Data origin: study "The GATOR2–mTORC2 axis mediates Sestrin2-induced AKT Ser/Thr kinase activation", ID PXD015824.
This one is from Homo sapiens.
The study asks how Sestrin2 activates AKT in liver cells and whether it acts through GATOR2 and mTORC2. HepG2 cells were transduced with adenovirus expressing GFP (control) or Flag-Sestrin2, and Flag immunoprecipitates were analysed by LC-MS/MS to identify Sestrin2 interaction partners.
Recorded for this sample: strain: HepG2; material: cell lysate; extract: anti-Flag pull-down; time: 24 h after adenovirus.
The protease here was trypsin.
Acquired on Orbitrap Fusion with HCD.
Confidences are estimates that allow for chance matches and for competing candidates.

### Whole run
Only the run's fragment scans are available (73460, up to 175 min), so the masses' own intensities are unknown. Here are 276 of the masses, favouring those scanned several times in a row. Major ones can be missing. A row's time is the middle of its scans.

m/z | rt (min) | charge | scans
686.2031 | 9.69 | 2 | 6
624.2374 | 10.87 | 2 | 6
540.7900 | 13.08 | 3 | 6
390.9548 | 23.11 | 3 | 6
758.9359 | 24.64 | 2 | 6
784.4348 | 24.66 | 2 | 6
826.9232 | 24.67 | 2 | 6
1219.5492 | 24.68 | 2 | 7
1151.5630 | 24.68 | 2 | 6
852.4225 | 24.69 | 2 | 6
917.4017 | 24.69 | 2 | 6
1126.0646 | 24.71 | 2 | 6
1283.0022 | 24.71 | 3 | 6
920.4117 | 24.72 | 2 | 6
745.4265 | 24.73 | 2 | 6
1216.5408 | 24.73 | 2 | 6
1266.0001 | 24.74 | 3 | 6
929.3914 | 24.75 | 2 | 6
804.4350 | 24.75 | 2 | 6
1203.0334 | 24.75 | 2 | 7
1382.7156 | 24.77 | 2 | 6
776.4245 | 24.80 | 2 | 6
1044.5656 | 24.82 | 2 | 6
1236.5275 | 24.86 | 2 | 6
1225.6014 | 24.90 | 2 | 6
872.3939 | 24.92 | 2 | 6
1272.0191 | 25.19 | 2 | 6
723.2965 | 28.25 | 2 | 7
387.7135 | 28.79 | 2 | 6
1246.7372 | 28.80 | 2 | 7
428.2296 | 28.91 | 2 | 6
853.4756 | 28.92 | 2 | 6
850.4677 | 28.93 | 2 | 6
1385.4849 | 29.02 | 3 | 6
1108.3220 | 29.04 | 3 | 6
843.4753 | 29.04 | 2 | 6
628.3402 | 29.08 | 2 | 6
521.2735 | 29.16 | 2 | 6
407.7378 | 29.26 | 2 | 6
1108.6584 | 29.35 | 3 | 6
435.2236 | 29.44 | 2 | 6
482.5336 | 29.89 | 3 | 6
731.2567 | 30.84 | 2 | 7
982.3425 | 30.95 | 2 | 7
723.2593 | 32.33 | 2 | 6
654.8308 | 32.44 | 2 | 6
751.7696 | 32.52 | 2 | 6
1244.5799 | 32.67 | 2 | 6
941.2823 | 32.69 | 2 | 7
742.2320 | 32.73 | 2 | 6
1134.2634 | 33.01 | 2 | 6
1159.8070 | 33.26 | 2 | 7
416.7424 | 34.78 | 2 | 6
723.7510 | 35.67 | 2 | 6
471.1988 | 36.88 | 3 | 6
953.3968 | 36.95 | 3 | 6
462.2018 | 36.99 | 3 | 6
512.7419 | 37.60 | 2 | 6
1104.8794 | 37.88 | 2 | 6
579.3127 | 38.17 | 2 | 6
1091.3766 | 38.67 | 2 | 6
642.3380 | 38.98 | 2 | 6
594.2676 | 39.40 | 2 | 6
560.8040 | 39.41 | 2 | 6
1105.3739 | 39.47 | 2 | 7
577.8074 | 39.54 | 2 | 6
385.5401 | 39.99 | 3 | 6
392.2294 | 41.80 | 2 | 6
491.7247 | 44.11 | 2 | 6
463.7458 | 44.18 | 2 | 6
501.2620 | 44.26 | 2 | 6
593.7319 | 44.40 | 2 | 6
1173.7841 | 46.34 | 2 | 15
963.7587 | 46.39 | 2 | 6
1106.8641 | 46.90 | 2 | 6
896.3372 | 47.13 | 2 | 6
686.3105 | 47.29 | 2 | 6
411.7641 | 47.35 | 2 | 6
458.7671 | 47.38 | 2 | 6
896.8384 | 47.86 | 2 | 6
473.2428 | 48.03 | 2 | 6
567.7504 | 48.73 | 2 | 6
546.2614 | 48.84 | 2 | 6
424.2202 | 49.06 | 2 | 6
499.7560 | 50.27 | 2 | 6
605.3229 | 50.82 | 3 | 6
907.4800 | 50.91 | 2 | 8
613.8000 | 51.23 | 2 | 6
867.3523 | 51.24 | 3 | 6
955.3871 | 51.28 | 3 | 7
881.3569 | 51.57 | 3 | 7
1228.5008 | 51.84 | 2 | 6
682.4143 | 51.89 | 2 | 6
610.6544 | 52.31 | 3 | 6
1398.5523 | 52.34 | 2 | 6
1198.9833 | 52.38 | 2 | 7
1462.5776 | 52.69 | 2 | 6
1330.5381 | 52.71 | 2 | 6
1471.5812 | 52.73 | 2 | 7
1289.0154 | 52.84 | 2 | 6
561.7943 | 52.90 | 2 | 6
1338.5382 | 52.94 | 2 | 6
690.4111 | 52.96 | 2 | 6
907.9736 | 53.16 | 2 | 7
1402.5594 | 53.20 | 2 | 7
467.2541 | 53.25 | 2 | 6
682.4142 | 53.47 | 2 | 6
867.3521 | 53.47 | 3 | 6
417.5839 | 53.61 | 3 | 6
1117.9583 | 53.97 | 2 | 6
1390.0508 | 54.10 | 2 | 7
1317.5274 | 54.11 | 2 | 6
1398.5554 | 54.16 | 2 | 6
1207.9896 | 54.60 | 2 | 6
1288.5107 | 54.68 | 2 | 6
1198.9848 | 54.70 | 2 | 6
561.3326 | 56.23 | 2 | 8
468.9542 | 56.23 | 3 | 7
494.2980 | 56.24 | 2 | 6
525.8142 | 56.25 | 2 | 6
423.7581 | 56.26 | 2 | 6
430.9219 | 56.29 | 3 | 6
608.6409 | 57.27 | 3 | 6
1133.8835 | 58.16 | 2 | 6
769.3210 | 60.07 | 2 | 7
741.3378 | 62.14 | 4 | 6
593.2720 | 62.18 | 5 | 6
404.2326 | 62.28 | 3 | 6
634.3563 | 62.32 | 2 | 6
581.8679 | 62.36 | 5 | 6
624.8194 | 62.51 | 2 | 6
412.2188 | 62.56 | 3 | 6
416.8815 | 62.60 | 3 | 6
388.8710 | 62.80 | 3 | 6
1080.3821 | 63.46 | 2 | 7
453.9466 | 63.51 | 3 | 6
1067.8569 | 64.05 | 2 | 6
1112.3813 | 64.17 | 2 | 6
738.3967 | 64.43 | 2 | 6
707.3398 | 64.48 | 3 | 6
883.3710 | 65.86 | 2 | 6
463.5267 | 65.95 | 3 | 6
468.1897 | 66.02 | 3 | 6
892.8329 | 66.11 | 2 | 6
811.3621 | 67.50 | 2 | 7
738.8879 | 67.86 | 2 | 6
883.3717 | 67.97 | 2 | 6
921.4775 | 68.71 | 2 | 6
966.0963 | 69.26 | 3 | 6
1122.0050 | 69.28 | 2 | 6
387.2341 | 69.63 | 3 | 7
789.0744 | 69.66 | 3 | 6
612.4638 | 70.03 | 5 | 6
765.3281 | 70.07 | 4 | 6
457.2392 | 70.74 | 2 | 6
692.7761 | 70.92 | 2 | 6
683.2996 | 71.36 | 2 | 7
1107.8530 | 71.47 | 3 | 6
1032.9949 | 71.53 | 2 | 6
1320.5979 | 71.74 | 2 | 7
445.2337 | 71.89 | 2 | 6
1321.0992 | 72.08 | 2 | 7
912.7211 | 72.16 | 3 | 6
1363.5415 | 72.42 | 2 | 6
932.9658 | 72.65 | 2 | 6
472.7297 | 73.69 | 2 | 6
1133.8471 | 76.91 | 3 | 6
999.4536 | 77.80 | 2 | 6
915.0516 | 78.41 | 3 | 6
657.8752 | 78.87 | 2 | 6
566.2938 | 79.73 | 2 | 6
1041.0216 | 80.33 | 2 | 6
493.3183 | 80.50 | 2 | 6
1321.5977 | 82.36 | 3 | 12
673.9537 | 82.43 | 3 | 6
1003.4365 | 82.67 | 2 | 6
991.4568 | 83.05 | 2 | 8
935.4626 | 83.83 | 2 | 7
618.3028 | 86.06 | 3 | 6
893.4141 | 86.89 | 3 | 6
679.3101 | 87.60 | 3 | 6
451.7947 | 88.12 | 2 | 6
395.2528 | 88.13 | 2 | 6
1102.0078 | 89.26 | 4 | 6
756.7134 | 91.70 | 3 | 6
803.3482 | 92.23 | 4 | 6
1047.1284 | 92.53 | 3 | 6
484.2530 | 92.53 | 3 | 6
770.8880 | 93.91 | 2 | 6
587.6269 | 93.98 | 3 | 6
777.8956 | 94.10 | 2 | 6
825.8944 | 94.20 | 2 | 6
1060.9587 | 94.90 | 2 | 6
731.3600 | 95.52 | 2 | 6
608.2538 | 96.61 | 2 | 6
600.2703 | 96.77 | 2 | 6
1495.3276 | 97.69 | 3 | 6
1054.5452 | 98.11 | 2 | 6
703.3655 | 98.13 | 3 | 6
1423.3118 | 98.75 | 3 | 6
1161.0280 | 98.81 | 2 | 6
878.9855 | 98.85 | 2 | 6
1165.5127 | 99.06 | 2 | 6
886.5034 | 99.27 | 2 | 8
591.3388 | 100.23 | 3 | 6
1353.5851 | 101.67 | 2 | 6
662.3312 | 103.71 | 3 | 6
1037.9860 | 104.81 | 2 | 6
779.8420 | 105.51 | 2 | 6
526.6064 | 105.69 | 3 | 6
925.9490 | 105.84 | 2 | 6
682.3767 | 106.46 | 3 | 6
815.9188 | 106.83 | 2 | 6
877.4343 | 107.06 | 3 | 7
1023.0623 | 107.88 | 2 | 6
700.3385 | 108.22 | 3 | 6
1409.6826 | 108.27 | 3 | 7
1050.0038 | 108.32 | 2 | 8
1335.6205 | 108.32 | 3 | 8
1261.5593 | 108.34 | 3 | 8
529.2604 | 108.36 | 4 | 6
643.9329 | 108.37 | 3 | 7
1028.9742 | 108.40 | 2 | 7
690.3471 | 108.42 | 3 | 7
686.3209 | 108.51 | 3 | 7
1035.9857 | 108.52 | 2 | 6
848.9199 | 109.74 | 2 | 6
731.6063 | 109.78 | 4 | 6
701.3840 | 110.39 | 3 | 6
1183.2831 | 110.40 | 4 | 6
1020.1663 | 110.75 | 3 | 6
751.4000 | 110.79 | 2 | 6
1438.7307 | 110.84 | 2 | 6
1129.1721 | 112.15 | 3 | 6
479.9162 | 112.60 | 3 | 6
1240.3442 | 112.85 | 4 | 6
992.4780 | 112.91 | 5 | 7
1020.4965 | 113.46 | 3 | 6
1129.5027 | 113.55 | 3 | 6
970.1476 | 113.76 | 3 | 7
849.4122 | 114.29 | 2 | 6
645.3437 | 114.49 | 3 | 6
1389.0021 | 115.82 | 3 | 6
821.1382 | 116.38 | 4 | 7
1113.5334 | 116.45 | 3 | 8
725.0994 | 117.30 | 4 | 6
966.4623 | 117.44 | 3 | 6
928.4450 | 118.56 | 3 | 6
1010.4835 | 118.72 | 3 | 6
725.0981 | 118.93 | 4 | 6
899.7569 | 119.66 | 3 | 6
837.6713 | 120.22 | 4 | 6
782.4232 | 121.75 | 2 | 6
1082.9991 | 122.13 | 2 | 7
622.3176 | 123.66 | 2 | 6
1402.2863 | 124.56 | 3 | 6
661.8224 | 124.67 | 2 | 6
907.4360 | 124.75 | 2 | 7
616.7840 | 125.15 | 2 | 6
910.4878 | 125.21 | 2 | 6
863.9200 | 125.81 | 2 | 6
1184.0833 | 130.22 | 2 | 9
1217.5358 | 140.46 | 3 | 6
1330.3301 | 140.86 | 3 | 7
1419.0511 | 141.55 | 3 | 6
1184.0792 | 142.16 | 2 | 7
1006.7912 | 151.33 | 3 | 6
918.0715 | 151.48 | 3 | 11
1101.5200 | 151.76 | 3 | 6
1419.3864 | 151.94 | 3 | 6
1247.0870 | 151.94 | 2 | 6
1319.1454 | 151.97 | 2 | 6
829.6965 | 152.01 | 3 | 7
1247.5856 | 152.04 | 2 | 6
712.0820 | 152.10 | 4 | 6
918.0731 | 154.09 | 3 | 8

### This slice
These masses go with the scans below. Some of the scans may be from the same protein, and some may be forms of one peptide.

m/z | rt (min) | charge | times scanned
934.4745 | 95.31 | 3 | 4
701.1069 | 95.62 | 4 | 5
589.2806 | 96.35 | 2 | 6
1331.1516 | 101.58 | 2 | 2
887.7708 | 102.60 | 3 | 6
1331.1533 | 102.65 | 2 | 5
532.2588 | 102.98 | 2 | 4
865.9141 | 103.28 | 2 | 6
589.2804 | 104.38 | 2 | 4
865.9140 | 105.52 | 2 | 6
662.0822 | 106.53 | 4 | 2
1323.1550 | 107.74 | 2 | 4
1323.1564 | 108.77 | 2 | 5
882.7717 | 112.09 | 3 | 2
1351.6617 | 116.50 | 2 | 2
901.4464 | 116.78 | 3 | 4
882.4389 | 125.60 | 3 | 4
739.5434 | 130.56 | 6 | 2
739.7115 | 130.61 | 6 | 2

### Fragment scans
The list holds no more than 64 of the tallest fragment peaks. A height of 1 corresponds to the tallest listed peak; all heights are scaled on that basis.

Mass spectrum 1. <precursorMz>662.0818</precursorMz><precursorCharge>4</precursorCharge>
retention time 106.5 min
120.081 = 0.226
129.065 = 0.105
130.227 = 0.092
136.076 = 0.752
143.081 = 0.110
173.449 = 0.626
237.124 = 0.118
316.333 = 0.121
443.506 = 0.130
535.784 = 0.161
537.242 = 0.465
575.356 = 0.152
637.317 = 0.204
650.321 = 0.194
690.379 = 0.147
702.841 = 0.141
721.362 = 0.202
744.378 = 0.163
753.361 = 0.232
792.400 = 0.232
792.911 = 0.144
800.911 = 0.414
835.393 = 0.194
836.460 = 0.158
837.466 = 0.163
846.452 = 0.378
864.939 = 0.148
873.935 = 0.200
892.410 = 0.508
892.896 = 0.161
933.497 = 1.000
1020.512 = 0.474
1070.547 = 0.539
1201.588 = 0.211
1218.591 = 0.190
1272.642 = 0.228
ID: FQAAYSLTYNTIAMHSGVDTSVLR
Confidence: highly likely
From: Sestrin-2 (SESN2, P58004)
Peak annotations:
- imm F, 120.08
- imm Y, 136.08
- AA internal, 143.08
- y10++, 535.78
- y5, 575.36
- y6, 690.38
- y15-NH3++, 792.40
- y15++, 800.91
- y8, 846.45
- y16-NH3++, 873.94
- y9, 933.50
- y10, 1070.55
- y11, 1201.59
- y12, 1272.64

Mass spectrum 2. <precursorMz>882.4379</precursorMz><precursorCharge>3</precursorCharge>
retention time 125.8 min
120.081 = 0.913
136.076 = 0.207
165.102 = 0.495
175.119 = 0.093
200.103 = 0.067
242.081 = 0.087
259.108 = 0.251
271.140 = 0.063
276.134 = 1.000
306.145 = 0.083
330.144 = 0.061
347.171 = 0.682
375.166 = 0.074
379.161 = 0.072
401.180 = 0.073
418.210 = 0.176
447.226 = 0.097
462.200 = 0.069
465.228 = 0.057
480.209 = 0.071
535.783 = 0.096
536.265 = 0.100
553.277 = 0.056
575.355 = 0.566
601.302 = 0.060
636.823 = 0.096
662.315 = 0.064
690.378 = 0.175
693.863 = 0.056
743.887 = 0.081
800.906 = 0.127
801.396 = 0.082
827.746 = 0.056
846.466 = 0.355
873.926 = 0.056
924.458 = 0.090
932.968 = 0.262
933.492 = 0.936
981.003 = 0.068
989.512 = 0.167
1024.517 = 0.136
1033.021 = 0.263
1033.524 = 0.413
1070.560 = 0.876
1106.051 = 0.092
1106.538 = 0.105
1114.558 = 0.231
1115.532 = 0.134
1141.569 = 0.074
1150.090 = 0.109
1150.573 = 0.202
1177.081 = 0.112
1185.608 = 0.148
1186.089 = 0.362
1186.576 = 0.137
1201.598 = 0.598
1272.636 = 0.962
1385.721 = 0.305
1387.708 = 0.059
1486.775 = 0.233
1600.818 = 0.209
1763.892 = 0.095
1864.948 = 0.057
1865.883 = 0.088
The same neutral mass as scan 1, in a different charge state, but 19 min later. The peaks in common include that scan's y6, y8, y9, y10, y10++, y11, y12 and y15++.
ID: FQAAYSLTYNTIAMHSGVDTSVLR
Confidence: almost certain
From: Sestrin-2 (SESN2, P58004)
Peak annotations:
- imm F, 120.08
- imm Y, 136.08
- y1, 175.12
- QA internal, 200.10
- b2-NH3, 259.11
- QAA internal, 271.14
- b2, 276.13
- AAY internal, 306.15
- b3-NH3, 330.14
- b3, 347.17
- TYN internal, 379.16
- b4-NH3, 401.18
- b4, 418.21
- TYNT internal, 480.21
- y10++, 535.78
- y5, 575.36
- y11++, 601.30
- y12++, 636.82
- y6, 690.38
- y14++, 743.89
- y15++, 800.91
- y8, 846.47
- y16-NH3++, 873.93
- y17-NH3++, 924.46
- y17++, 932.97
- y9, 933.49
- y18-NH3++, 981.00
- y18++, 989.51
- y19-NH3++, 1024.52
- y19++, 1033.02
- y19++ 13C, 1033.52
- y10, 1070.56
- y20-NH3++, 1106.05
- y20++, 1114.56
- y21-NH3++, 1141.57
- y21++, 1150.09
- y22-NH3++, 1177.08
- y22++, 1185.61
- y11, 1201.60
- y12, 1272.64
- y13, 1385.72
- y14, 1486.78
- y15, 1600.82
- y16, 1763.89
- y17, 1864.95

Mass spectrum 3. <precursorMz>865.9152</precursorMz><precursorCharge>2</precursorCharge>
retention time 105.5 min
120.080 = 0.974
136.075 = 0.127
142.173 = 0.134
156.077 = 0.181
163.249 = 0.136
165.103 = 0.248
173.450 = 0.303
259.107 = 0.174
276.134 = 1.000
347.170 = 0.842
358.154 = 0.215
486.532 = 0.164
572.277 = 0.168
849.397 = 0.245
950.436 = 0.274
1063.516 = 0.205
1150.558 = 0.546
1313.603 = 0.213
Compared with scan 2, the neutral mass is about 914.48 Da lighter. The peaks in common include scan 2's b2 and b3. Moved by the same mass: that scan's y12 to 358.15 (y3 here), y16 to 849.40 (y7 here).
ID: FQAAYSLTYNTIAMH
Confidence: almost certain
From: Sestrin-2 (SESN2, P58004)
Peak annotations:
- imm F, 120.08
- imm Y, 136.08
- y1, 156.08
- b2-NH3, 259.11
- b2, 276.13
- b3, 347.17
- y3, 358.15
- y5, 572.28
- y7, 849.40
- y8, 950.44
- y9, 1063.52
- y10, 1150.56
- y11, 1313.60

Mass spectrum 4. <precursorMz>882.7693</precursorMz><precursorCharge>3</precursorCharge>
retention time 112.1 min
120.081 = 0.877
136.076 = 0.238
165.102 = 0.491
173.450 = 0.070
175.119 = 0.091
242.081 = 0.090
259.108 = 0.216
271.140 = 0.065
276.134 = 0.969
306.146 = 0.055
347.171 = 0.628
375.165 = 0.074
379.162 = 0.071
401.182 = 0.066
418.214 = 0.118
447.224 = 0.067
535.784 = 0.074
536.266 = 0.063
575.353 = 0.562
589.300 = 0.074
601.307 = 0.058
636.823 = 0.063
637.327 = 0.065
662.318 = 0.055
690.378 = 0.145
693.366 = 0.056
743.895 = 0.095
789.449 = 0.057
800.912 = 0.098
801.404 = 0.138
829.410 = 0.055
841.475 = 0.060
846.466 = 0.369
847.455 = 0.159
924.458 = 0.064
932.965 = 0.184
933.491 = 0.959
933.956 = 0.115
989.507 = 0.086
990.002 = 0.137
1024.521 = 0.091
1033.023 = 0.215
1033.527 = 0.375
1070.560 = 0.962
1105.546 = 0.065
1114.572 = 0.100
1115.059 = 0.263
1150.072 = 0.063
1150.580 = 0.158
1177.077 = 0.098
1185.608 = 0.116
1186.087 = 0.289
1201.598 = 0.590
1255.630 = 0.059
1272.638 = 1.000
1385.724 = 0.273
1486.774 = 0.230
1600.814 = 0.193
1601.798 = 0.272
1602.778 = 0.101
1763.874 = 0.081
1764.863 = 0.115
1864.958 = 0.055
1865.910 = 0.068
Relative to scan 1, the neutral mass is about 0.99 Da heavier. Recurring here: that scan's y5, y6, y8, y10, y10++, y11 and y12. Moved by the same mass, divided by the ion's charge: scan 1's y15++ to 801.40.
ID: FQAAYSLTYN(deam)TIAMHSGVDTSVLR
Confidence: highly likely
From: Sestrin-2 (SESN2, P58004)
Peak annotations:
- imm F, 120.08
- imm Y, 136.08
- y1, 175.12
- b2-NH3, 259.11
- QAA internal, 271.14
- b2, 276.13
- AAY internal, 306.15
- b3, 347.17
- b4-NH3, 401.18
- b4, 418.21
- y10++, 535.78
- y5, 575.35
- y11++, 601.31
- y12++, 636.82
- y12++ 13C, 637.33
- y6, 690.38
- y13++, 693.37
- y14++, 743.90
- y7, 789.45
- y15++, 801.40
- y8, 846.47
- y17-H2O++, 924.46
- y18++, 990.00
- y19-H2O++, 1024.52
- y19++, 1033.53
- y10, 1070.56
- y20++, 1115.06
- y21++, 1150.58
- y22-H2O++, 1177.08
- y22++, 1186.09
- y11, 1201.60
- y12, 1272.64
- y13, 1385.72
- y14, 1486.77
- y15, 1601.80
- y16, 1764.86
- y17, 1865.91

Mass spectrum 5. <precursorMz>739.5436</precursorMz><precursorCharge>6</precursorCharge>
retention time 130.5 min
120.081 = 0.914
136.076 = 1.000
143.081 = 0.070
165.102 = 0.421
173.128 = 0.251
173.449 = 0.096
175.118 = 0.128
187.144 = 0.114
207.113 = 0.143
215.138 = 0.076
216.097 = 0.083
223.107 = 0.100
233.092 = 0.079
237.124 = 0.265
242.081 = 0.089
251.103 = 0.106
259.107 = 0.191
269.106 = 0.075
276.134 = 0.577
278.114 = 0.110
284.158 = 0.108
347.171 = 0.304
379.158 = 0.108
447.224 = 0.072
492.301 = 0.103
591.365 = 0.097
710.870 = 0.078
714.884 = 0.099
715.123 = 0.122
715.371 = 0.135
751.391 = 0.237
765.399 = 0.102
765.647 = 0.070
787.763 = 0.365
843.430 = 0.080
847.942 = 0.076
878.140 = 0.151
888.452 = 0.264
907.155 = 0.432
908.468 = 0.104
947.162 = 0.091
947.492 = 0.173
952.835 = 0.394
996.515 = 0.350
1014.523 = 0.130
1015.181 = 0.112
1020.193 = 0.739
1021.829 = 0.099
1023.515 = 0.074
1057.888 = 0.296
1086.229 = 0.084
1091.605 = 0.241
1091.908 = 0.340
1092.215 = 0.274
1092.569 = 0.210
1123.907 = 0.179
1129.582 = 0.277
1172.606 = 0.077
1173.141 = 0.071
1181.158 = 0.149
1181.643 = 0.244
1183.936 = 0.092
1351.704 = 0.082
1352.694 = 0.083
ID: FQAAYSLTYNTIAMHSGVDTSVLRRAIWNYIHC(cam)VFGIR isolated at M+1
Confidence: less likely
Close rivals: FQAAYSLTYNTIAMHSGVDTSVLRRAIWN(deam)YIHC(cam)VFGIR - less likely; FQAAYSLTYN(deam)TIAMHSGVDTSVLRRAIWNYIHC(cam)VFGIR - less likely
From: Sestrin-2 (SESN2, P58004), if the peptide is right
Peak annotations under the best match:
- imm F, 120.08
- imm Y, 136.08
- AA internal, 143.08
- y1, 175.12
- LT-CO internal, 187.14
- LT internal, 215.14
- NT internal, 216.10
- YS-CO internal, 223.11
- YS-H2O internal, 233.09
- YS internal, 251.10
- b2-NH3, 259.11
- MH internal, 269.11
- b2, 276.13
- YN internal, 278.11
- b3, 347.17
- TYN internal, 379.16
- y4, 492.30
- y5, 591.37
- y6, 751.39
- y19+++, 787.76
- y22+++, 878.14
- y7, 888.45
- y23+++, 907.16
- y24+++, 952.84
- y25+++, 996.52
- y26+++, 1020.19
- y27+++, 1057.89
- y29+++, 1129.58
- y19++, 1181.16
- y30+++, 1183.94
- y23-NH3++, 1351.70

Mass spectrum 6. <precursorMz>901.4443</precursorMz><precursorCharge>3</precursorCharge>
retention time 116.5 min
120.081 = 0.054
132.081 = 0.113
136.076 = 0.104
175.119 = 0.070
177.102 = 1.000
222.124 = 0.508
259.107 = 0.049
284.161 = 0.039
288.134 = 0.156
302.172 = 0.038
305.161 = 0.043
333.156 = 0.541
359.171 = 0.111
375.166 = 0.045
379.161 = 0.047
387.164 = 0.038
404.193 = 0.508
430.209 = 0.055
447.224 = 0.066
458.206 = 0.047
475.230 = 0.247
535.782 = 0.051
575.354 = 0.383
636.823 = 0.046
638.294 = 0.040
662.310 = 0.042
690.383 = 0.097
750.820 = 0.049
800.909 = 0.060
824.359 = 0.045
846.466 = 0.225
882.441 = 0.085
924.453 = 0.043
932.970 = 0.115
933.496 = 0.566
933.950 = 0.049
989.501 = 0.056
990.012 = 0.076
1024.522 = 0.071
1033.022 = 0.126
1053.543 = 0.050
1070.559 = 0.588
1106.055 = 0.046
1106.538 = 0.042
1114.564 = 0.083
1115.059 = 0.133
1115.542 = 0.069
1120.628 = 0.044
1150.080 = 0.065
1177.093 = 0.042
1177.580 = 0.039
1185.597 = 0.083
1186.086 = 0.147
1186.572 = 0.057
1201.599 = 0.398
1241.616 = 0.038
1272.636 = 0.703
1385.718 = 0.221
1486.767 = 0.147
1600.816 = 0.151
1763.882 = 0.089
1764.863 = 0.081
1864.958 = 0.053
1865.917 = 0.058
Compared with scan 1, this peptide measures about 57.01 Da heavier. The peaks in common include that scan's y6, y8, y9, y10, y10++, y11, y12 and y15++.
ID: (cam)-FQAAYSLTYNTIAMHSGVDTSVLR
Confidence: more likely than not
From: Sestrin-2 (SESN2, P58004), if the peptide is right
Peak annotations:
- imm F, 120.08
- imm Y, 136.08
- y1, 175.12
- a1, 177.10
- SLT-H2O internal, 284.16
- SLT internal, 302.17
- a2, 305.16
- b2, 333.16
- TYN internal, 379.16
- b3-NH3, 387.16
- b3, 404.19
- b4-NH3, 458.21
- b4, 475.23
- y10++, 535.78
- y5, 575.35
- y12++, 636.82
- b5, 638.29
- y6, 690.38
- y15++, 800.91
- y8, 846.47
- y16++, 882.44
- y17-NH3++, 924.45
- y17++, 932.97
- y9, 933.50
- y18++, 989.50
- y19-NH3++, 1024.52
- y19++, 1033.02
- y10-NH3, 1053.54
- y10, 1070.56
- y20-NH3++, 1106.06
- y20++, 1114.56
- y20++ 13C, 1115.06
- y21++, 1150.08
- y22-NH3++, 1177.09
- y22++, 1185.60
- y11, 1201.60
- y12, 1272.64
- y13, 1385.72
- y14, 1486.77
- y15, 1600.82
- y16, 1763.88

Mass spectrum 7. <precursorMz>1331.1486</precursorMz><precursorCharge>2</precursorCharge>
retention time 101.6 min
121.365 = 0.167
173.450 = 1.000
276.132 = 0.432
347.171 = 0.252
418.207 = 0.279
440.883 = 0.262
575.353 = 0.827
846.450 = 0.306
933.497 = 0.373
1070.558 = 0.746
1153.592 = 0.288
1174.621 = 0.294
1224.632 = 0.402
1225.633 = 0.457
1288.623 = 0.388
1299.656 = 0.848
Against scan 1, this peptide measures about 15.98 Da heavier. The peaks in common include scan 1's y5, y9 and y10. Moved by the same mass: scan 1's y12 to 1288.62.
ID: FQAAYSLTYNTIAM(ox)HSGVDTSVLR
Confidence: highly likely
From: Sestrin-2 (SESN2, P58004)
Peak annotations:
- b2, 276.13
- b3, 347.17
- b4, 418.21
- y5, 575.35
- y9, 933.50
- y10, 1070.56
- y11-CH4SO, 1153.59
- y12-CH4SO, 1224.63
- y12-CH4SO 13C, 1225.63
- y12, 1288.62

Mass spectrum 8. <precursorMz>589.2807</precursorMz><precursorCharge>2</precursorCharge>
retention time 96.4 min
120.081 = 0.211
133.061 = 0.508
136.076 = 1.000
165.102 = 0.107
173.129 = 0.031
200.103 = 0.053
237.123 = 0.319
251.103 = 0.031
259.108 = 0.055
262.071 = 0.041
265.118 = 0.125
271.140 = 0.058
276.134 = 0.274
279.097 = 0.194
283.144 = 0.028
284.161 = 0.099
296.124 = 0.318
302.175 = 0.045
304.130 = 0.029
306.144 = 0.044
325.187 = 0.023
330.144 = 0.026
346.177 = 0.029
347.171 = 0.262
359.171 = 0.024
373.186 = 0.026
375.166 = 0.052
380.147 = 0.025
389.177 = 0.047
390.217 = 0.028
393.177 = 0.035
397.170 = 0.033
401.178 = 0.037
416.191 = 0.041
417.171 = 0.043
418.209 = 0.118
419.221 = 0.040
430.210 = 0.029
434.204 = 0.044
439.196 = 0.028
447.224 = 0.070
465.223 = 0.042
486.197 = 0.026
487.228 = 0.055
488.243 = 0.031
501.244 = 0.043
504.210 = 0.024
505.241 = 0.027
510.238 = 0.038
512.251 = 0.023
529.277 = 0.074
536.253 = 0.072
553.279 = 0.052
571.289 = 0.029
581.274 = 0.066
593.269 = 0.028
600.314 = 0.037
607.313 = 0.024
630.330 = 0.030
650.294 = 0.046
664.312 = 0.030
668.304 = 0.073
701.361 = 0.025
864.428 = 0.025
Relative to scan 3, the neutral mass is about 553.27 Da lighter. Recurring here: scan 3's b2 and b3. Shifted by that mass: that scan's y7 to 296.12 (y2 here), y8 to 397.17 (y3 here).
ID: FQAAYSLTYN
Confidence: almost certain
From: Sestrin-2 (SESN2, P58004)
Peak annotations:
- imm F, 120.08
- y1, 133.06
- imm Y, 136.08
- QA internal, 200.10
- TY-CO internal, 237.12
- YS internal, 251.10
- b2-NH3, 259.11
- TY internal, 265.12
- QAA internal, 271.14
- b2, 276.13
- y2-NH3, 279.10
- y2, 296.12
- AAY internal, 306.14
- b3-NH3, 330.14
- b3, 347.17
- y3-NH3, 380.15
- a4, 390.22
- AAYS internal, 393.18
- y3, 397.17
- b4-NH3, 401.18
- b4, 418.21
- QAAY internal, 434.20
- a5, 553.28
- b5, 581.27
- b6-H2O, 650.29
- b6, 668.30
- b8-H2O, 864.43

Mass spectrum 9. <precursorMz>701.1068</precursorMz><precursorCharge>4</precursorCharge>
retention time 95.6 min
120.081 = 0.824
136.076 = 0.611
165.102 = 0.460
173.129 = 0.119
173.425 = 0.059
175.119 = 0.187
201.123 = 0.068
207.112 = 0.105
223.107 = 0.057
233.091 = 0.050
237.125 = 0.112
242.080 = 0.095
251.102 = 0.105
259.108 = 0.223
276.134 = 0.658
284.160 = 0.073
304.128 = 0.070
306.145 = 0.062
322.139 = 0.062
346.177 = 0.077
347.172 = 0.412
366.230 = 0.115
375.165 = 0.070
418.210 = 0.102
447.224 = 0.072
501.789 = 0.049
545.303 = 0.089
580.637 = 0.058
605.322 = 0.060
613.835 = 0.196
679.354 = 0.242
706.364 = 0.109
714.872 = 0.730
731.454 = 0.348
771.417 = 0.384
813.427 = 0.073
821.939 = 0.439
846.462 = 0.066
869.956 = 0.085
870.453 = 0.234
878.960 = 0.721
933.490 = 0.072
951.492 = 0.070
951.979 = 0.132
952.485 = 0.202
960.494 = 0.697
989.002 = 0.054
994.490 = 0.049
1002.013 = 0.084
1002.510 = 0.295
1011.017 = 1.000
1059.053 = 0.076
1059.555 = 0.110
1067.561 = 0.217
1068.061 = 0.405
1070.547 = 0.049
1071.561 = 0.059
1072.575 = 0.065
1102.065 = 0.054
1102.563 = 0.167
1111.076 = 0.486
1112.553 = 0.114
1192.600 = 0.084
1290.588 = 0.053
Compared with scan 1, the neutral mass is about 156.10 Da heavier. Moved by the same mass, divided by the ion's charge: scan 1's y5 to 731.45 (y6 here), y10++ to 613.84 (y11++ here), y15++ to 878.96 (y16++ here).
ID: FQAAYSLTYNTIAMHSGVDTSVLRR
Confidence: almost certain
From: Sestrin-2 (SESN2, P58004)
Peak annotations:
- imm F, 120.08
- imm Y, 136.08
- SL-CO internal, 173.13
- y1, 175.12
- SL internal, 201.12
- YS-CO internal, 223.11
- YS-H2O internal, 233.09
- YS internal, 251.10
- b2-NH3, 259.11
- b2, 276.13
- AYS-H2O internal, 304.13
- AAY internal, 306.15
- AYS internal, 322.14
- b3, 347.17
- y6++, 366.23
- b4, 418.21
- y9++, 501.79
- y10++, 545.30
- y11-NH3++, 605.32
- y11++, 613.84
- y12++, 679.35
- y13-NH3++, 706.36
- y13++, 714.87
- y6, 731.45
- y14++, 771.42
- y15-NH3++, 813.43
- y15++, 821.94
- y16-H2O++, 869.96
- y16-NH3++, 870.45
- y16++, 878.96
- y17-H2O++, 951.49
- y17-NH3++, 951.98
- y17-NH3++ 13C, 952.49
- y17++, 960.49
- y18-H2O++, 1002.01
- y18-NH3++, 1002.51
- y18++, 1011.02
- y19-NH3++, 1059.05
- y19-NH3++ 13C, 1059.56
- y19++, 1067.56
- y19++ 13C, 1068.06
- y10-NH3, 1072.58
- y20-H2O++, 1102.07
- y20-NH3++, 1102.56
- y20++, 1111.08
- y21++, 1192.60

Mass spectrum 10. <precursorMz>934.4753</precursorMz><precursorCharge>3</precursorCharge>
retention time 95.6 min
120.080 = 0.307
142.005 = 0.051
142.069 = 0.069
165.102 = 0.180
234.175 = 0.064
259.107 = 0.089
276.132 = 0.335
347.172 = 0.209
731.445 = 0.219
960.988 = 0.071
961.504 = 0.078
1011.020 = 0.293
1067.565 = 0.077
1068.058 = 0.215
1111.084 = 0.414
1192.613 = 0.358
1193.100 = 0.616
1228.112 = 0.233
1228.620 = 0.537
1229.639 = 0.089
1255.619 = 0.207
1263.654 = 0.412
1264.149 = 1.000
Same neutral mass as scan 9, in a different charge state and at about the same time. Shared peaks include scan 9's b2, b3, y6, y18++, y19++, y20++ and y21++.
ID: FQAAYSLTYNTIAMHSGVDTSVLRR
Confidence: highly likely
From: Sestrin-2 (SESN2, P58004)
Peak annotations:
- imm F, 120.08
- b2-NH3, 259.11
- b2, 276.13
- b3, 347.17
- y6, 731.45
- y18++, 1011.02
- y19++, 1067.57
- y20++, 1111.08
- y21++, 1192.61
- y22++, 1228.11
- y22++ 13C, 1228.62
- y23++, 1263.65
- y23++ 13C, 1264.15

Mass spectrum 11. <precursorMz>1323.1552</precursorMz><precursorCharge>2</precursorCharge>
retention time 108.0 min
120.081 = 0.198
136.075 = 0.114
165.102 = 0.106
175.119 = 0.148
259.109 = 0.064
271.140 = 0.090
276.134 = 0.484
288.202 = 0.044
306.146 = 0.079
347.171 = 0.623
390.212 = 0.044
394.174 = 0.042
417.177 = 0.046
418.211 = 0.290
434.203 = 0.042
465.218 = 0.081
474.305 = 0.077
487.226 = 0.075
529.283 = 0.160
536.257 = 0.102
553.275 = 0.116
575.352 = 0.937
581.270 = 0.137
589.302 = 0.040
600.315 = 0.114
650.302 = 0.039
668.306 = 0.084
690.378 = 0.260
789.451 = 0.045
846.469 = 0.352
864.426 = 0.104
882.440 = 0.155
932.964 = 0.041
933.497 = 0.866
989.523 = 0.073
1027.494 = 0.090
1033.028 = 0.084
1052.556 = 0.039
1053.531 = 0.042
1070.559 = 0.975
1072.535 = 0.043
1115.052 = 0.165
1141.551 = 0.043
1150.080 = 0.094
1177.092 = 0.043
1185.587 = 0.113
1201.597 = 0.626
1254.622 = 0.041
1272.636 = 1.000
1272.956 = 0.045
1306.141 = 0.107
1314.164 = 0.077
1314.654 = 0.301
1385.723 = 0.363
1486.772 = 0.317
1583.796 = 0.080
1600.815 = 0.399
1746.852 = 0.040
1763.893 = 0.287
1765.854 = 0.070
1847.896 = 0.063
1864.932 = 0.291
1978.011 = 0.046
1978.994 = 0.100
The same neutral mass as scan 1, at another charge. Shared peaks include scan 1's y5, y6, y8, y9, y10, y11 and y12.
ID: FQAAYSLTYNTIAMHSGVDTSVLR
Confidence: almost certain
From: Sestrin-2 (SESN2, P58004)
Peak annotations:
- imm F, 120.08
- imm Y, 136.08
- y1, 175.12
- b2-NH3, 259.11
- QAA internal, 271.14
- b2, 276.13
- y2, 288.20
- AAY internal, 306.15
- b3, 347.17
- a4, 390.21
- b4, 418.21
- QAAY internal, 434.20
- y4, 474.31
- a5, 553.28
- y5, 575.35
- b5, 581.27
- b6-H2O, 650.30
- b6, 668.31
- y6, 690.38
- y7, 789.45
- y8, 846.47
- b8-H2O, 864.43
- b8, 882.44
- y17++, 932.96
- y9, 933.50
- y18++, 989.52
- b9-H2O, 1027.49
- y19++, 1033.03
- y10-H2O, 1052.56
- y10-NH3, 1053.53
- y10, 1070.56
- y21++, 1150.08
- y22-NH3++, 1177.09
- y22++, 1185.59
- y11, 1201.60
- y12-H2O, 1254.62
- y12, 1272.64
- precursor-H2O++, 1314.16
- precursor-NH3++, 1314.65
- y13, 1385.72
- y14, 1486.77
- y15-NH3, 1583.80
- y15, 1600.82
- y16-NH3, 1746.85
- y16, 1763.89
- y17-NH3, 1847.90
- y17, 1864.93
- y18, 1978.01

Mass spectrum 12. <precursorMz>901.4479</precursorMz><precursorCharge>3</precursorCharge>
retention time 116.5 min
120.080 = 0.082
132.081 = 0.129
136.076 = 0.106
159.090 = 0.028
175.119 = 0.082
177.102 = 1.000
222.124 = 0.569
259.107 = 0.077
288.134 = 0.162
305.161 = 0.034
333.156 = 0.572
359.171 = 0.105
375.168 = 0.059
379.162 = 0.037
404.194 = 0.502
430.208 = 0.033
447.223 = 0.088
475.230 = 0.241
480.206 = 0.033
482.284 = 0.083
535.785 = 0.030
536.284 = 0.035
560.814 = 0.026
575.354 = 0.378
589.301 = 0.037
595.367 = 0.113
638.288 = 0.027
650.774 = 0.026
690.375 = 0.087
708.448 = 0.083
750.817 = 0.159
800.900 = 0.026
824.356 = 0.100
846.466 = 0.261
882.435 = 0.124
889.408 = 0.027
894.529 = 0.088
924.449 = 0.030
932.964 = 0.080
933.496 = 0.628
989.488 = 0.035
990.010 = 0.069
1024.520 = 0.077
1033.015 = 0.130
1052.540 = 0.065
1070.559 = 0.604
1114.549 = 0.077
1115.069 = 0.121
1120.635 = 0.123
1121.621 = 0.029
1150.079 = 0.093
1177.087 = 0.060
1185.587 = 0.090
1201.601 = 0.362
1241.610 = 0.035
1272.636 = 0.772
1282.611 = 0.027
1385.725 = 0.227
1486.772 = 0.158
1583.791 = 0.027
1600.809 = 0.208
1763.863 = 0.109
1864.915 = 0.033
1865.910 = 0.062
Against scan 1, the neutral mass is about 57.02 Da heavier. The peaks in common include that scan's y6, y8, y9, y10, y10++, y11, y12 and y15++.
ID: (cam)-FQAAYSLTYNTIAMHSGVDTSVLR
Confidence: more likely than not
From: Sestrin-2 (SESN2, P58004), if the peptide is right
Peak annotations:
- imm F, 120.08
- imm Y, 136.08
- y1, 175.12
- a1, 177.10
- a2, 305.16
- b2, 333.16
- TYN internal, 379.16
- b3, 404.19
- b4, 475.23
- TYNT internal, 480.21
- y10++, 535.79
- y10++ 13C, 536.28
- y5, 575.35
- b5, 638.29
- y6, 690.38
- y15++, 800.90
- y8, 846.47
- y16++, 882.44
- y17-NH3++, 924.45
- y17++, 932.96
- y9, 933.50
- y18++, 989.49
- y19-NH3++, 1024.52
- y19++, 1033.02
- y10-H2O, 1052.54
- y10, 1070.56
- y20++, 1114.55
- y21++, 1150.08
- y22-NH3++, 1177.09
- y22++, 1185.59
- y11, 1201.60
- y12, 1272.64
- y13, 1385.73
- y14, 1486.77
- y15-NH3, 1583.79
- y15, 1600.81
- y16, 1763.86
- y17, 1864.92
- y17 13C, 1865.91

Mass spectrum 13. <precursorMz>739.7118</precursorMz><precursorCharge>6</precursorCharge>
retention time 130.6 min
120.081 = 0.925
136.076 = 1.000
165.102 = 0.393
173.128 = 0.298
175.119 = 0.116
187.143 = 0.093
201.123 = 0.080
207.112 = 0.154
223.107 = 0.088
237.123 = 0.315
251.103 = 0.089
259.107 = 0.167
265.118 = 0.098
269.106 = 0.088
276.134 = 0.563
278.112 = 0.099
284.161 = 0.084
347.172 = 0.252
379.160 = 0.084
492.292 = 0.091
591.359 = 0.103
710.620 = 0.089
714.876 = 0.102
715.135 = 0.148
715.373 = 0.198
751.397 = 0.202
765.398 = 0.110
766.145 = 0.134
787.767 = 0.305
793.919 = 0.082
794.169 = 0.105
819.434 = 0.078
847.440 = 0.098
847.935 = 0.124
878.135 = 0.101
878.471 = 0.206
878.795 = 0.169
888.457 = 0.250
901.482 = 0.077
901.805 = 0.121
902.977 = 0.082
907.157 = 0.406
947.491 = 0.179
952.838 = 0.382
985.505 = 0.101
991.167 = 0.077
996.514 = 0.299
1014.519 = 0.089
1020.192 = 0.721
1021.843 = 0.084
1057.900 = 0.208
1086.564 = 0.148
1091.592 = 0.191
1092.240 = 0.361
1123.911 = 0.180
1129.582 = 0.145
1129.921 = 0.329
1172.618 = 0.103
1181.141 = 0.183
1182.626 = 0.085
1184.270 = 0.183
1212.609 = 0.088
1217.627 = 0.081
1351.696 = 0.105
ID: FQAAYSLTYNTIAMHSGVDTSVLRRAIWNYIHC(cam)VFGIR isolated at M+2
Confidence: highly likely
From: Sestrin-2 (SESN2, P58004)
Peak annotations:
- imm F, 120.08
- imm Y, 136.08
- SL-CO internal, 173.13
- y1, 175.12
- SL internal, 201.12
- YS-CO internal, 223.11
- TY-CO internal, 237.12
- YS internal, 251.10
- b2-NH3, 259.11
- TY internal, 265.12
- MH internal, 269.11
- b2, 276.13
- YN internal, 278.11
- b3, 347.17
- TYN internal, 379.16
- y4, 492.29
- y5, 591.36
- y6, 751.40
- y19+++, 787.77
- y22+++, 878.14
- y22+++ 13C, 878.47
- y7, 888.46
- y14++, 902.98
- y23+++, 907.16
- y24+++, 952.84
- y25+++, 996.51
- y26+++, 1020.19
- y27+++, 1057.90
- y29+++, 1129.58
- y29+++ 13C, 1129.92
- y19-NH3++, 1172.62
- y19++, 1181.14
- y31+++, 1217.63
- y23-NH3++, 1351.70

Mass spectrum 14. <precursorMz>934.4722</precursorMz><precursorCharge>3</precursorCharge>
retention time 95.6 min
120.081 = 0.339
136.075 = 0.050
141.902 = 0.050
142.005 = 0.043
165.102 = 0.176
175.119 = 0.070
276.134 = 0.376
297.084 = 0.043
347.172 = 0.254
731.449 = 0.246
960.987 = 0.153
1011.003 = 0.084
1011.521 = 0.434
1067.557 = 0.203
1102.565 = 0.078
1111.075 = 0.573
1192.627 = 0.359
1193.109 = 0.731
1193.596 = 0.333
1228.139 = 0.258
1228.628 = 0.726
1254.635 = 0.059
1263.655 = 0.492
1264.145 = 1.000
Same neutral mass as scan 9, at another charge and at about the same time. Recurring here: scan 9's b2, b3, y1, y6, y18++, y19++ and y20++.
ID: FQAAYSLTYNTIAMHSGVDTSVLRR
Confidence: highly likely
From: Sestrin-2 (SESN2, P58004)
Peak annotations:
- imm F, 120.08
- imm Y, 136.08
- y1, 175.12
- b2, 276.13
- b3, 347.17
- y6, 731.45
- y18++, 1011.00
- y19++, 1067.56
- y20-NH3++, 1102.57
- y20++, 1111.08
- y21++, 1192.63
- y22++, 1228.14
- y23-H2O++, 1254.64
- y23++, 1263.66
- y23++ 13C, 1264.15

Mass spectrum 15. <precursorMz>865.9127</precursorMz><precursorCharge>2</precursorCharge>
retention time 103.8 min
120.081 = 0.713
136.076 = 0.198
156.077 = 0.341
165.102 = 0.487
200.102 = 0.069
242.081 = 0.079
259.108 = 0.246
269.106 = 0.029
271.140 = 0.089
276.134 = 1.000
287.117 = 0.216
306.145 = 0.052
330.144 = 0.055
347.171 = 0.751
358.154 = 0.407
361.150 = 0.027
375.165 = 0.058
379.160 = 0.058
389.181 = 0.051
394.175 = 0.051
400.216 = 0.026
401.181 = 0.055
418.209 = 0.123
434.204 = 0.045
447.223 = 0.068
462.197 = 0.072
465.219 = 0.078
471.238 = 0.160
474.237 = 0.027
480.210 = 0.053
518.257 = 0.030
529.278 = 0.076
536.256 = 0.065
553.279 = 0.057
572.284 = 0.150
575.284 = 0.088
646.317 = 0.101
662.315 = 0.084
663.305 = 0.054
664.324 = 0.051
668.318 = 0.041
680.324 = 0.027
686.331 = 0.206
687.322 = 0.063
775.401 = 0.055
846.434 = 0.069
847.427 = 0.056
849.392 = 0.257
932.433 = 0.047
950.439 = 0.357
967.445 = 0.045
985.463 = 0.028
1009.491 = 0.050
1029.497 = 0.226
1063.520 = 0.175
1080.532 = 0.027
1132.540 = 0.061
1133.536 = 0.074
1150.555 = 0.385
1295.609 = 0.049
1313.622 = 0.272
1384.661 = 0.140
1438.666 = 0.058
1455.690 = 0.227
Same precursor as scan 3, but 2 min earlier. The peaks in common include scan 3's y1, y3, y5, y7, y8, y9, y10 and y11.
ID: FQAAYSLTYNTIAMH
Confidence: almost certain
From: Sestrin-2 (SESN2, P58004)
Peak annotations:
- imm F, 120.08
- imm Y, 136.08
- y1, 156.08
- QA internal, 200.10
- b2-NH3, 259.11
- y2-H2O, 269.11
- QAA internal, 271.14
- b2, 276.13
- y2, 287.12
- AAY internal, 306.15
- b3-NH3, 330.14
- b3, 347.17
- y3, 358.15
- TYN-H2O internal, 361.15
- TYN internal, 379.16
- NTIA internal, 400.22
- b4-NH3, 401.18
- b4, 418.21
- QAAY internal, 434.20
- y4, 471.24
- TYNT internal, 480.21
- y5, 572.28
- y6-H2O, 668.32
- y6, 686.33
- y7, 849.39
- y8-H2O, 932.43
- y8, 950.44
- y9, 1063.52
- y10-H2O, 1132.54
- y10-NH3, 1133.54
- y10, 1150.56
- y11-H2O, 1295.61
- y11, 1313.62
- y12, 1384.66
- y13-NH3, 1438.67
- y13, 1455.69

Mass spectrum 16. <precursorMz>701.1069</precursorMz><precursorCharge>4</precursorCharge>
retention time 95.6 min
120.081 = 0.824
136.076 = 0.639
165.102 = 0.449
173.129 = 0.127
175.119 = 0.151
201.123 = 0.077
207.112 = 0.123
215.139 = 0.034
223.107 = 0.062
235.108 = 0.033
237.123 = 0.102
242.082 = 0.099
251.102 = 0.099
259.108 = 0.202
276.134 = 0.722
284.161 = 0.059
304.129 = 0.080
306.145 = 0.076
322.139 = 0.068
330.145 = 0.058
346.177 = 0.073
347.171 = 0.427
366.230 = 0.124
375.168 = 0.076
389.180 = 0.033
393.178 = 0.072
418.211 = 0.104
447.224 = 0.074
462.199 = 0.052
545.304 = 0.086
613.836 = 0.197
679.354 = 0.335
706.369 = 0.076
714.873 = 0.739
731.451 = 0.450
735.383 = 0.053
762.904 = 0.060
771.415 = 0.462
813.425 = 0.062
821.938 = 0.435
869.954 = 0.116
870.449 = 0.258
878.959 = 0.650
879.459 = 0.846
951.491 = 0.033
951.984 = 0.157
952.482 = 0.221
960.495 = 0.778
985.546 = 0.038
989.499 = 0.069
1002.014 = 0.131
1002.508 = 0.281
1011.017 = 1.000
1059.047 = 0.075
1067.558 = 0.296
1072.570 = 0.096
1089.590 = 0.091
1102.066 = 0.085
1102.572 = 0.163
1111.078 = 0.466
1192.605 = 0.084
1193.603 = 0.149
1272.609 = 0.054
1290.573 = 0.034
Same precursor as scan 9 and at about the same time. Recurring here: that scan's y14++, y15++, y16++, y17++, y18++, y19++, y20++ and y21++.
ID: FQAAYSLTYNTIAMHSGVDTSVLRR
Confidence: almost certain
From: Sestrin-2 (SESN2, P58004)
Peak annotations:
- imm F, 120.08
- imm Y, 136.08
- SL-CO internal, 173.13
- y1, 175.12
- SL internal, 201.12
- AY-CO internal, 207.11
- LT internal, 215.14
- YS-CO internal, 223.11
- AY internal, 235.11
- YS internal, 251.10
- b2-NH3, 259.11
- b2, 276.13
- AYS-H2O internal, 304.13
- AAY internal, 306.15
- AYS internal, 322.14
- b3-NH3, 330.15
- b3, 347.17
- y6++, 366.23
- AAYS internal, 393.18
- b4, 418.21
- y10++, 545.30
- y11++, 613.84
- y12++, 679.35
- y13++, 714.87
- y6, 731.45
- y14-NH3++, 762.90
- y14++, 771.42
- y15-NH3++, 813.43
- y15++, 821.94
- y16-H2O++, 869.95
- y16-NH3++, 870.45
- y16++, 878.96
- y16++ 13C, 879.46
- y17-H2O++, 951.49
- y17-NH3++, 951.98
- y17-NH3++ 13C, 952.48
- y17++, 960.50
- y9-NH3, 985.55
- y18-H2O++, 1002.01
- y18-NH3++, 1002.51
- y18++, 1011.02
- y19-NH3++, 1059.05
- y19++, 1067.56
- y10-NH3, 1072.57
- y20-H2O++, 1102.07
- y20-H2O++ 13C, 1102.57
- y20++, 1111.08
- y21++, 1192.61

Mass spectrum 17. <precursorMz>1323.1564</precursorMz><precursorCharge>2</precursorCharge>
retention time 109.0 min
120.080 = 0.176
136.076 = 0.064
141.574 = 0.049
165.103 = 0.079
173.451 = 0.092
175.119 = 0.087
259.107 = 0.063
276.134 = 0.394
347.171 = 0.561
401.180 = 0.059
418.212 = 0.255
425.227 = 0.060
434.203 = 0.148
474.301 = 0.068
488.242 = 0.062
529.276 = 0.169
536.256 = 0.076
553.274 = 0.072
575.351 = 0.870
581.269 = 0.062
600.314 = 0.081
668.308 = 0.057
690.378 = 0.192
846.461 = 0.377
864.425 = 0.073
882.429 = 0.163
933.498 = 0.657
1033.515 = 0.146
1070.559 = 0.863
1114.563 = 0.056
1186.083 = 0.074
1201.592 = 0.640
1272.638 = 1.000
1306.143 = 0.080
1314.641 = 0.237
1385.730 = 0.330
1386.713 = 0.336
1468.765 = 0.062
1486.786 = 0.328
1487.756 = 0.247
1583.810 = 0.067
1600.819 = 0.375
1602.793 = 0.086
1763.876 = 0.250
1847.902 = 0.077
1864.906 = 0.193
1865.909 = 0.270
The same neutral mass as scan 1, at another charge, but 2 min later. Recurring here: that scan's y5, y6, y8, y9, y10, y11 and y12.
ID: FQAAYSLTYNTIAMHSGVDTSVLR
Confidence: almost certain
From: Sestrin-2 (SESN2, P58004)
Peak annotations:
- imm F, 120.08
- imm Y, 136.08
- y1, 175.12
- b2-NH3, 259.11
- b2, 276.13
- b3, 347.17
- b4-NH3, 401.18
- b4, 418.21
- QAAY internal, 434.20
- y4, 474.30
- a5, 553.27
- y5, 575.35
- b5, 581.27
- b6, 668.31
- y6, 690.38
- y8, 846.46
- b8-H2O, 864.43
- b8, 882.43
- y9, 933.50
- y10, 1070.56
- y20++, 1114.56
- y11, 1201.59
- y12, 1272.64
- precursor-NH3++, 1314.64
- y13, 1385.73
- y14-H2O, 1468.77
- y14, 1486.79
- y15-NH3, 1583.81
- y15, 1600.82
- y16, 1763.88
- y17-NH3, 1847.90
- y17, 1864.91
- y17 13C, 1865.91

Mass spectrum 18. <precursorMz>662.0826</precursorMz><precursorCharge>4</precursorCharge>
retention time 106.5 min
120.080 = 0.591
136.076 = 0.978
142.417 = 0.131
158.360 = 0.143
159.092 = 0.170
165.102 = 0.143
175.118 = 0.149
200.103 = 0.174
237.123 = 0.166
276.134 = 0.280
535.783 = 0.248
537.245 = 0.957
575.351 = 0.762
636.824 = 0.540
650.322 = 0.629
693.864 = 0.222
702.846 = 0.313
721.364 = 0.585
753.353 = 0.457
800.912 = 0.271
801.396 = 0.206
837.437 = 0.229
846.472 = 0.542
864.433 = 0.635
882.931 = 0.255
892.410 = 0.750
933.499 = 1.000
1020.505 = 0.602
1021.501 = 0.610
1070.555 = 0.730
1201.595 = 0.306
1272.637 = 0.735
Same neutral mass as scan 17, at another charge, but 2 min earlier. Shared peaks include scan 17's b2, y1, y5, y8, y9, y10, y11 and y12.
ID: FQAAYSLTYNTIAMHSGVDTSVLR
Confidence: highly likely
From: Sestrin-2 (SESN2, P58004)
Peak annotations:
- imm F, 120.08
- imm Y, 136.08
- y1, 175.12
- QA internal, 200.10
- b2, 276.13
- y10++, 535.78
- y5, 575.35
- y12++, 636.82
- y15++, 800.91
- y8, 846.47
- b8-H2O, 864.43
- y9, 933.50
- y10, 1070.56
- y11, 1201.60
- y12, 1272.64

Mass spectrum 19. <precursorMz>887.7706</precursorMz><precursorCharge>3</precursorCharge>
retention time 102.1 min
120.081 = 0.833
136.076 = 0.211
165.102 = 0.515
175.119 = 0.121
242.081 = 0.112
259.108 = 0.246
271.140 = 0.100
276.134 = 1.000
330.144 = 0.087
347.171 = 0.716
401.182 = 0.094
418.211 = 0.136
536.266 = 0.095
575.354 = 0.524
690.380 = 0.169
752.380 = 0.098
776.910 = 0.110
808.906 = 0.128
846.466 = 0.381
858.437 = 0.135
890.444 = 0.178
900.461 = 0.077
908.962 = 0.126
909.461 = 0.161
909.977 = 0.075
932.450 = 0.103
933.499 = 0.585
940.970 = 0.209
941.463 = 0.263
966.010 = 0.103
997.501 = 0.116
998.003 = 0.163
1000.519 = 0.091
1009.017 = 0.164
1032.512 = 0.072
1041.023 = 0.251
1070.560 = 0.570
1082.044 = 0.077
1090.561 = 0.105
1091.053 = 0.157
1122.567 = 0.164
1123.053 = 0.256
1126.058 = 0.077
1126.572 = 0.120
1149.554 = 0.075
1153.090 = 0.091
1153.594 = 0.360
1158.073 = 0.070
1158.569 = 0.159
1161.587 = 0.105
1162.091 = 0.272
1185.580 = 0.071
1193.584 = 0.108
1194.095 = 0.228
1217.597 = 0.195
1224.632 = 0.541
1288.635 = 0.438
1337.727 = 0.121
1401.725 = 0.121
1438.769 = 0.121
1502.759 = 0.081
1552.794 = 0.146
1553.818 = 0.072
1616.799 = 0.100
The same neutral mass as scan 7, at another charge and at about the same time. Shared peaks include scan 7's b2, b3, b4, y5, y9, y10 and y12.
ID: FQAAYSLTYNTIAM(ox)HSGVDTSVLR
Confidence: almost certain
From: Sestrin-2 (SESN2, P58004)
Peak annotations:
- imm F, 120.08
- imm Y, 136.08
- y1, 175.12
- b2-NH3, 259.11
- QAA internal, 271.14
- b2, 276.13
- b3-NH3, 330.14
- b3, 347.17
- b4-NH3, 401.18
- b4, 418.21
- y5, 575.35
- y6, 690.38
- y15-CH4SO++, 776.91
- y15++, 808.91
- y8, 846.47
- y16-CH4SO++, 858.44
- y16++, 890.44
- y17-CH4SO++, 908.96
- y17-CH4SO++ 13C, 909.46
- y17-NH3++, 932.45
- y9, 933.50
- y17++, 940.97
- y17++ 13C, 941.46
- y18++, 997.50
- y18++ 13C, 998.00
- y19-CH4SO++, 1009.02
- y19-NH3++, 1032.51
- y19++, 1041.02
- y10, 1070.56
- y20-CH4SO++, 1090.56
- y20-CH4SO++ 13C, 1091.05
- y20++, 1122.57
- y21-NH3++, 1149.55
- y11-CH4SO, 1153.59
- y21++, 1158.07
- y21++ 13C, 1158.57
- y22-CH4SO++, 1161.59
- y22-CH4SO++ 13C, 1162.09
- y22++, 1193.58
- y22++ 13C, 1194.10
- y11, 1217.60
- y12-CH4SO, 1224.63
- y12, 1288.64
- y13-CH4SO, 1337.73
- y13, 1401.73
- y14-CH4SO, 1438.77
- y14, 1502.76
- y15, 1616.80

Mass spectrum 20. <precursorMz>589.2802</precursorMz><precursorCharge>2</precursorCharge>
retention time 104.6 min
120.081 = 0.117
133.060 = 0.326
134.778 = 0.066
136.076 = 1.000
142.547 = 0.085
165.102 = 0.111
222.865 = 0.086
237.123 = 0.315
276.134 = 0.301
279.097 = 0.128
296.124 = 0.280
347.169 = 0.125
The same precursor as scan 8, but 8 min later. Shared peaks include that scan's b2, b3, y1 and y2.
ID: FQAAYSLTYN
Confidence: more likely than not
From: Sestrin-2 (SESN2, P58004), if the peptide is right
Peak annotations:
- imm F, 120.08
- y1, 133.06
- imm Y, 136.08
- b2, 276.13
- y2-NH3, 279.10
- y2, 296.12
- b3, 347.17

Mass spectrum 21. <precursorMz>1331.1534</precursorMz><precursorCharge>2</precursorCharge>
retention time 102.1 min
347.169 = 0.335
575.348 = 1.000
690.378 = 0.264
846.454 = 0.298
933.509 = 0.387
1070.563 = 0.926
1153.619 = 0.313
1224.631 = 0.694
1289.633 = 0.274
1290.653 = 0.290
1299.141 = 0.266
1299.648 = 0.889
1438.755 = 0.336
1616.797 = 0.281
The same neutral mass as scan 19, in a different charge state and at about the same time. Recurring here: scan 19's b3, y5, y6, y8, y9, y10 and y15.
ID: FQAAYSLTYNTIAM(ox)HSGVDTSVLR
Confidence: highly likely
From: Sestrin-2 (SESN2, P58004)
Peak annotations:
- b3, 347.17
- y5, 575.35
- y6, 690.38
- y8, 846.45
- y9, 933.51
- y10, 1070.56
- y12-CH4SO, 1224.63
- precursor-CH4SO++, 1299.14
- y14-CH4SO, 1438.76
- y15, 1616.80

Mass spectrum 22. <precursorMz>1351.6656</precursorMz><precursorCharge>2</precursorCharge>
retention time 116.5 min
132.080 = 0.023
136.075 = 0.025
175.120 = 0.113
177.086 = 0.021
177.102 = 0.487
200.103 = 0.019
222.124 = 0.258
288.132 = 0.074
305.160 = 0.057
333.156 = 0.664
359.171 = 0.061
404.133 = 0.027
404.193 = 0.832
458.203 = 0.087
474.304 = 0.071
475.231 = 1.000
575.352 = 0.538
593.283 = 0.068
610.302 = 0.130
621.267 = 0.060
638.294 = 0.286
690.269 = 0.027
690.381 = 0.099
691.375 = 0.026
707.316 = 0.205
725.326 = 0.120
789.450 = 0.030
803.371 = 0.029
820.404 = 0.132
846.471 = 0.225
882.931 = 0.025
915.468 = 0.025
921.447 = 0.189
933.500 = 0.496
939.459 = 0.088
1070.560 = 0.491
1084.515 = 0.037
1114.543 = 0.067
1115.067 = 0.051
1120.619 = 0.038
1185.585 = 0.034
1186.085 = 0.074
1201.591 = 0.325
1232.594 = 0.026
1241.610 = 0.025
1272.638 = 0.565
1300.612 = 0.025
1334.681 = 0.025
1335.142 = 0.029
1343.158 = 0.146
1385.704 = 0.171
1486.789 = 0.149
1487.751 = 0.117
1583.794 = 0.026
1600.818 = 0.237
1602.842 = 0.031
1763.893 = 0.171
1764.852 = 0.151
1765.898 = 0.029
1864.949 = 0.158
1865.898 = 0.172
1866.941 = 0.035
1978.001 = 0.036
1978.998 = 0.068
Against scan 18, this peptide measures about 57.02 Da heavier. Recurring here: that scan's y1, y5, y8, y9, y10, y11 and y12. Moved by the same mass: that scan's b2 to 333.16.
ID: (cam)-FQAAYSLTYNTIAMHSGVDTSVLR
Confidence: more likely than not
From: Sestrin-2 (SESN2, P58004), if the peptide is right
Peak annotations:
- imm Y, 136.08
- y1, 175.12
- a1, 177.10
- QA internal, 200.10
- a2, 305.16
- b2, 333.16
- b3, 404.19
- b4-NH3, 458.20
- y4, 474.30
- b4, 475.23
- y5, 575.35
- a5, 610.30
- b5-NH3, 621.27
- b5, 638.29
- y6, 690.38
- b6-H2O, 707.32
- b6, 725.33
- y7, 789.45
- b7-H2O, 820.40
- y8, 846.47
- b8-H2O, 921.45
- y9, 933.50
- b8, 939.46
- y10, 1070.56
- b9-H2O, 1084.52
- y20++, 1114.54
- y22++, 1185.59
- y22++ 13C, 1186.09
- y11, 1201.59
- y12, 1272.64
- precursor-NH3++, 1343.16
- y13, 1385.70
- y14, 1486.79
- y15-NH3, 1583.79
- y15, 1600.82
- y16, 1763.89
- y17, 1864.95
- y18, 1978.00
- y18 13C, 1979.00

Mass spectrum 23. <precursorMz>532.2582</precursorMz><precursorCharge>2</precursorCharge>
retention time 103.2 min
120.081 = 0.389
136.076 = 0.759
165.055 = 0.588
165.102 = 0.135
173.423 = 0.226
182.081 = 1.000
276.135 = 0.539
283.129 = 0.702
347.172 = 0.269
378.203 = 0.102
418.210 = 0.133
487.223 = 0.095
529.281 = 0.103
Relative to scan 8, the neutral mass is about 114.05 Da lighter. Shared peaks include that scan's b2, b3 and b4. Moved by the same mass: that scan's y2 to 182.08 (y1 here), y3 to 283.13 (y2 here).
ID: FQAAYSLTY
Confidence: almost certain
From: Sestrin-2 (SESN2, P58004)
Peak annotations:
- imm F, 120.08
- imm Y, 136.08
- y1, 182.08
- b2, 276.14
- y2, 283.13
- b3, 347.17
- y3-H2O, 378.20
- b4, 418.21

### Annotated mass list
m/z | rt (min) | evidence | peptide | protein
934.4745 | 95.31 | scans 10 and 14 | FQAAYSLTYNTIAMHSGVDTSVLRR | SESN2
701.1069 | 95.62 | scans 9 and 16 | FQAAYSLTYNTIAMHSGVDTSVLRR | SESN2
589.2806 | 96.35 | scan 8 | FQAAYSLTYN | SESN2
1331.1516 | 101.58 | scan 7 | FQAAYSLTYNTIAM(ox)HSGVDTSVLR | SESN2
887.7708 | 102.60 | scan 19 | FQAAYSLTYNTIAM(ox)HSGVDTSVLR | SESN2
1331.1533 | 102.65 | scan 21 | FQAAYSLTYNTIAM(ox)HSGVDTSVLR | SESN2
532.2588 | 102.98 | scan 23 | FQAAYSLTY | SESN2
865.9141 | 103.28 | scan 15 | FQAAYSLTYNTIAMH | SESN2
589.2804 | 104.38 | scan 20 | FQAAYSLTYN (uncertain) | SESN2, if the peptide is right
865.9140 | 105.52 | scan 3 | FQAAYSLTYNTIAMH | SESN2
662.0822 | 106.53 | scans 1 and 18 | FQAAYSLTYNTIAMHSGVDTSVLR | SESN2
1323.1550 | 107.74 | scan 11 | FQAAYSLTYNTIAMHSGVDTSVLR | SESN2
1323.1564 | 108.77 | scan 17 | FQAAYSLTYNTIAMHSGVDTSVLR | SESN2
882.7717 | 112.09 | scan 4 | FQAAYSLTYN(deam)TIAMHSGVDTSVLR | SESN2
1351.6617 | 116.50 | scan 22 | (cam)-FQAAYSLTYNTIAMHSGVDTSVLR (uncertain) | SESN2, if the peptide is right
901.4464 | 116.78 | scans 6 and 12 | (cam)-FQAAYSLTYNTIAMHSGVDTSVLR (uncertain) | SESN2, if the peptide is right
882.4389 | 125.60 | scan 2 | FQAAYSLTYNTIAMHSGVDTSVLR | SESN2
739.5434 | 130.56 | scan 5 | FQAAYSLTYNTIAMHSGVDTSVLRRAIWNYIHC(cam)VFGIR isolated at M+1 (only a guess) | SESN2, if the peptide is right
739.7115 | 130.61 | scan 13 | FQAAYSLTYNTIAMHSGVDTSVLRRAIWNYIHC(cam)VFGIR isolated at M+2 | SESN2

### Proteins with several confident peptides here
- Scans 1, 2, 3, 4, 7, 8, 9, 10, 11, 13, 14, 15, 16, 17, 18, 19, 21 and 23: 6 peptides of Sestrin-2 (SESN2, P58004). These scans cover residues 367-404 of its 480 residues. Scans 5, 6, 12, 20 and 22 may belong here too.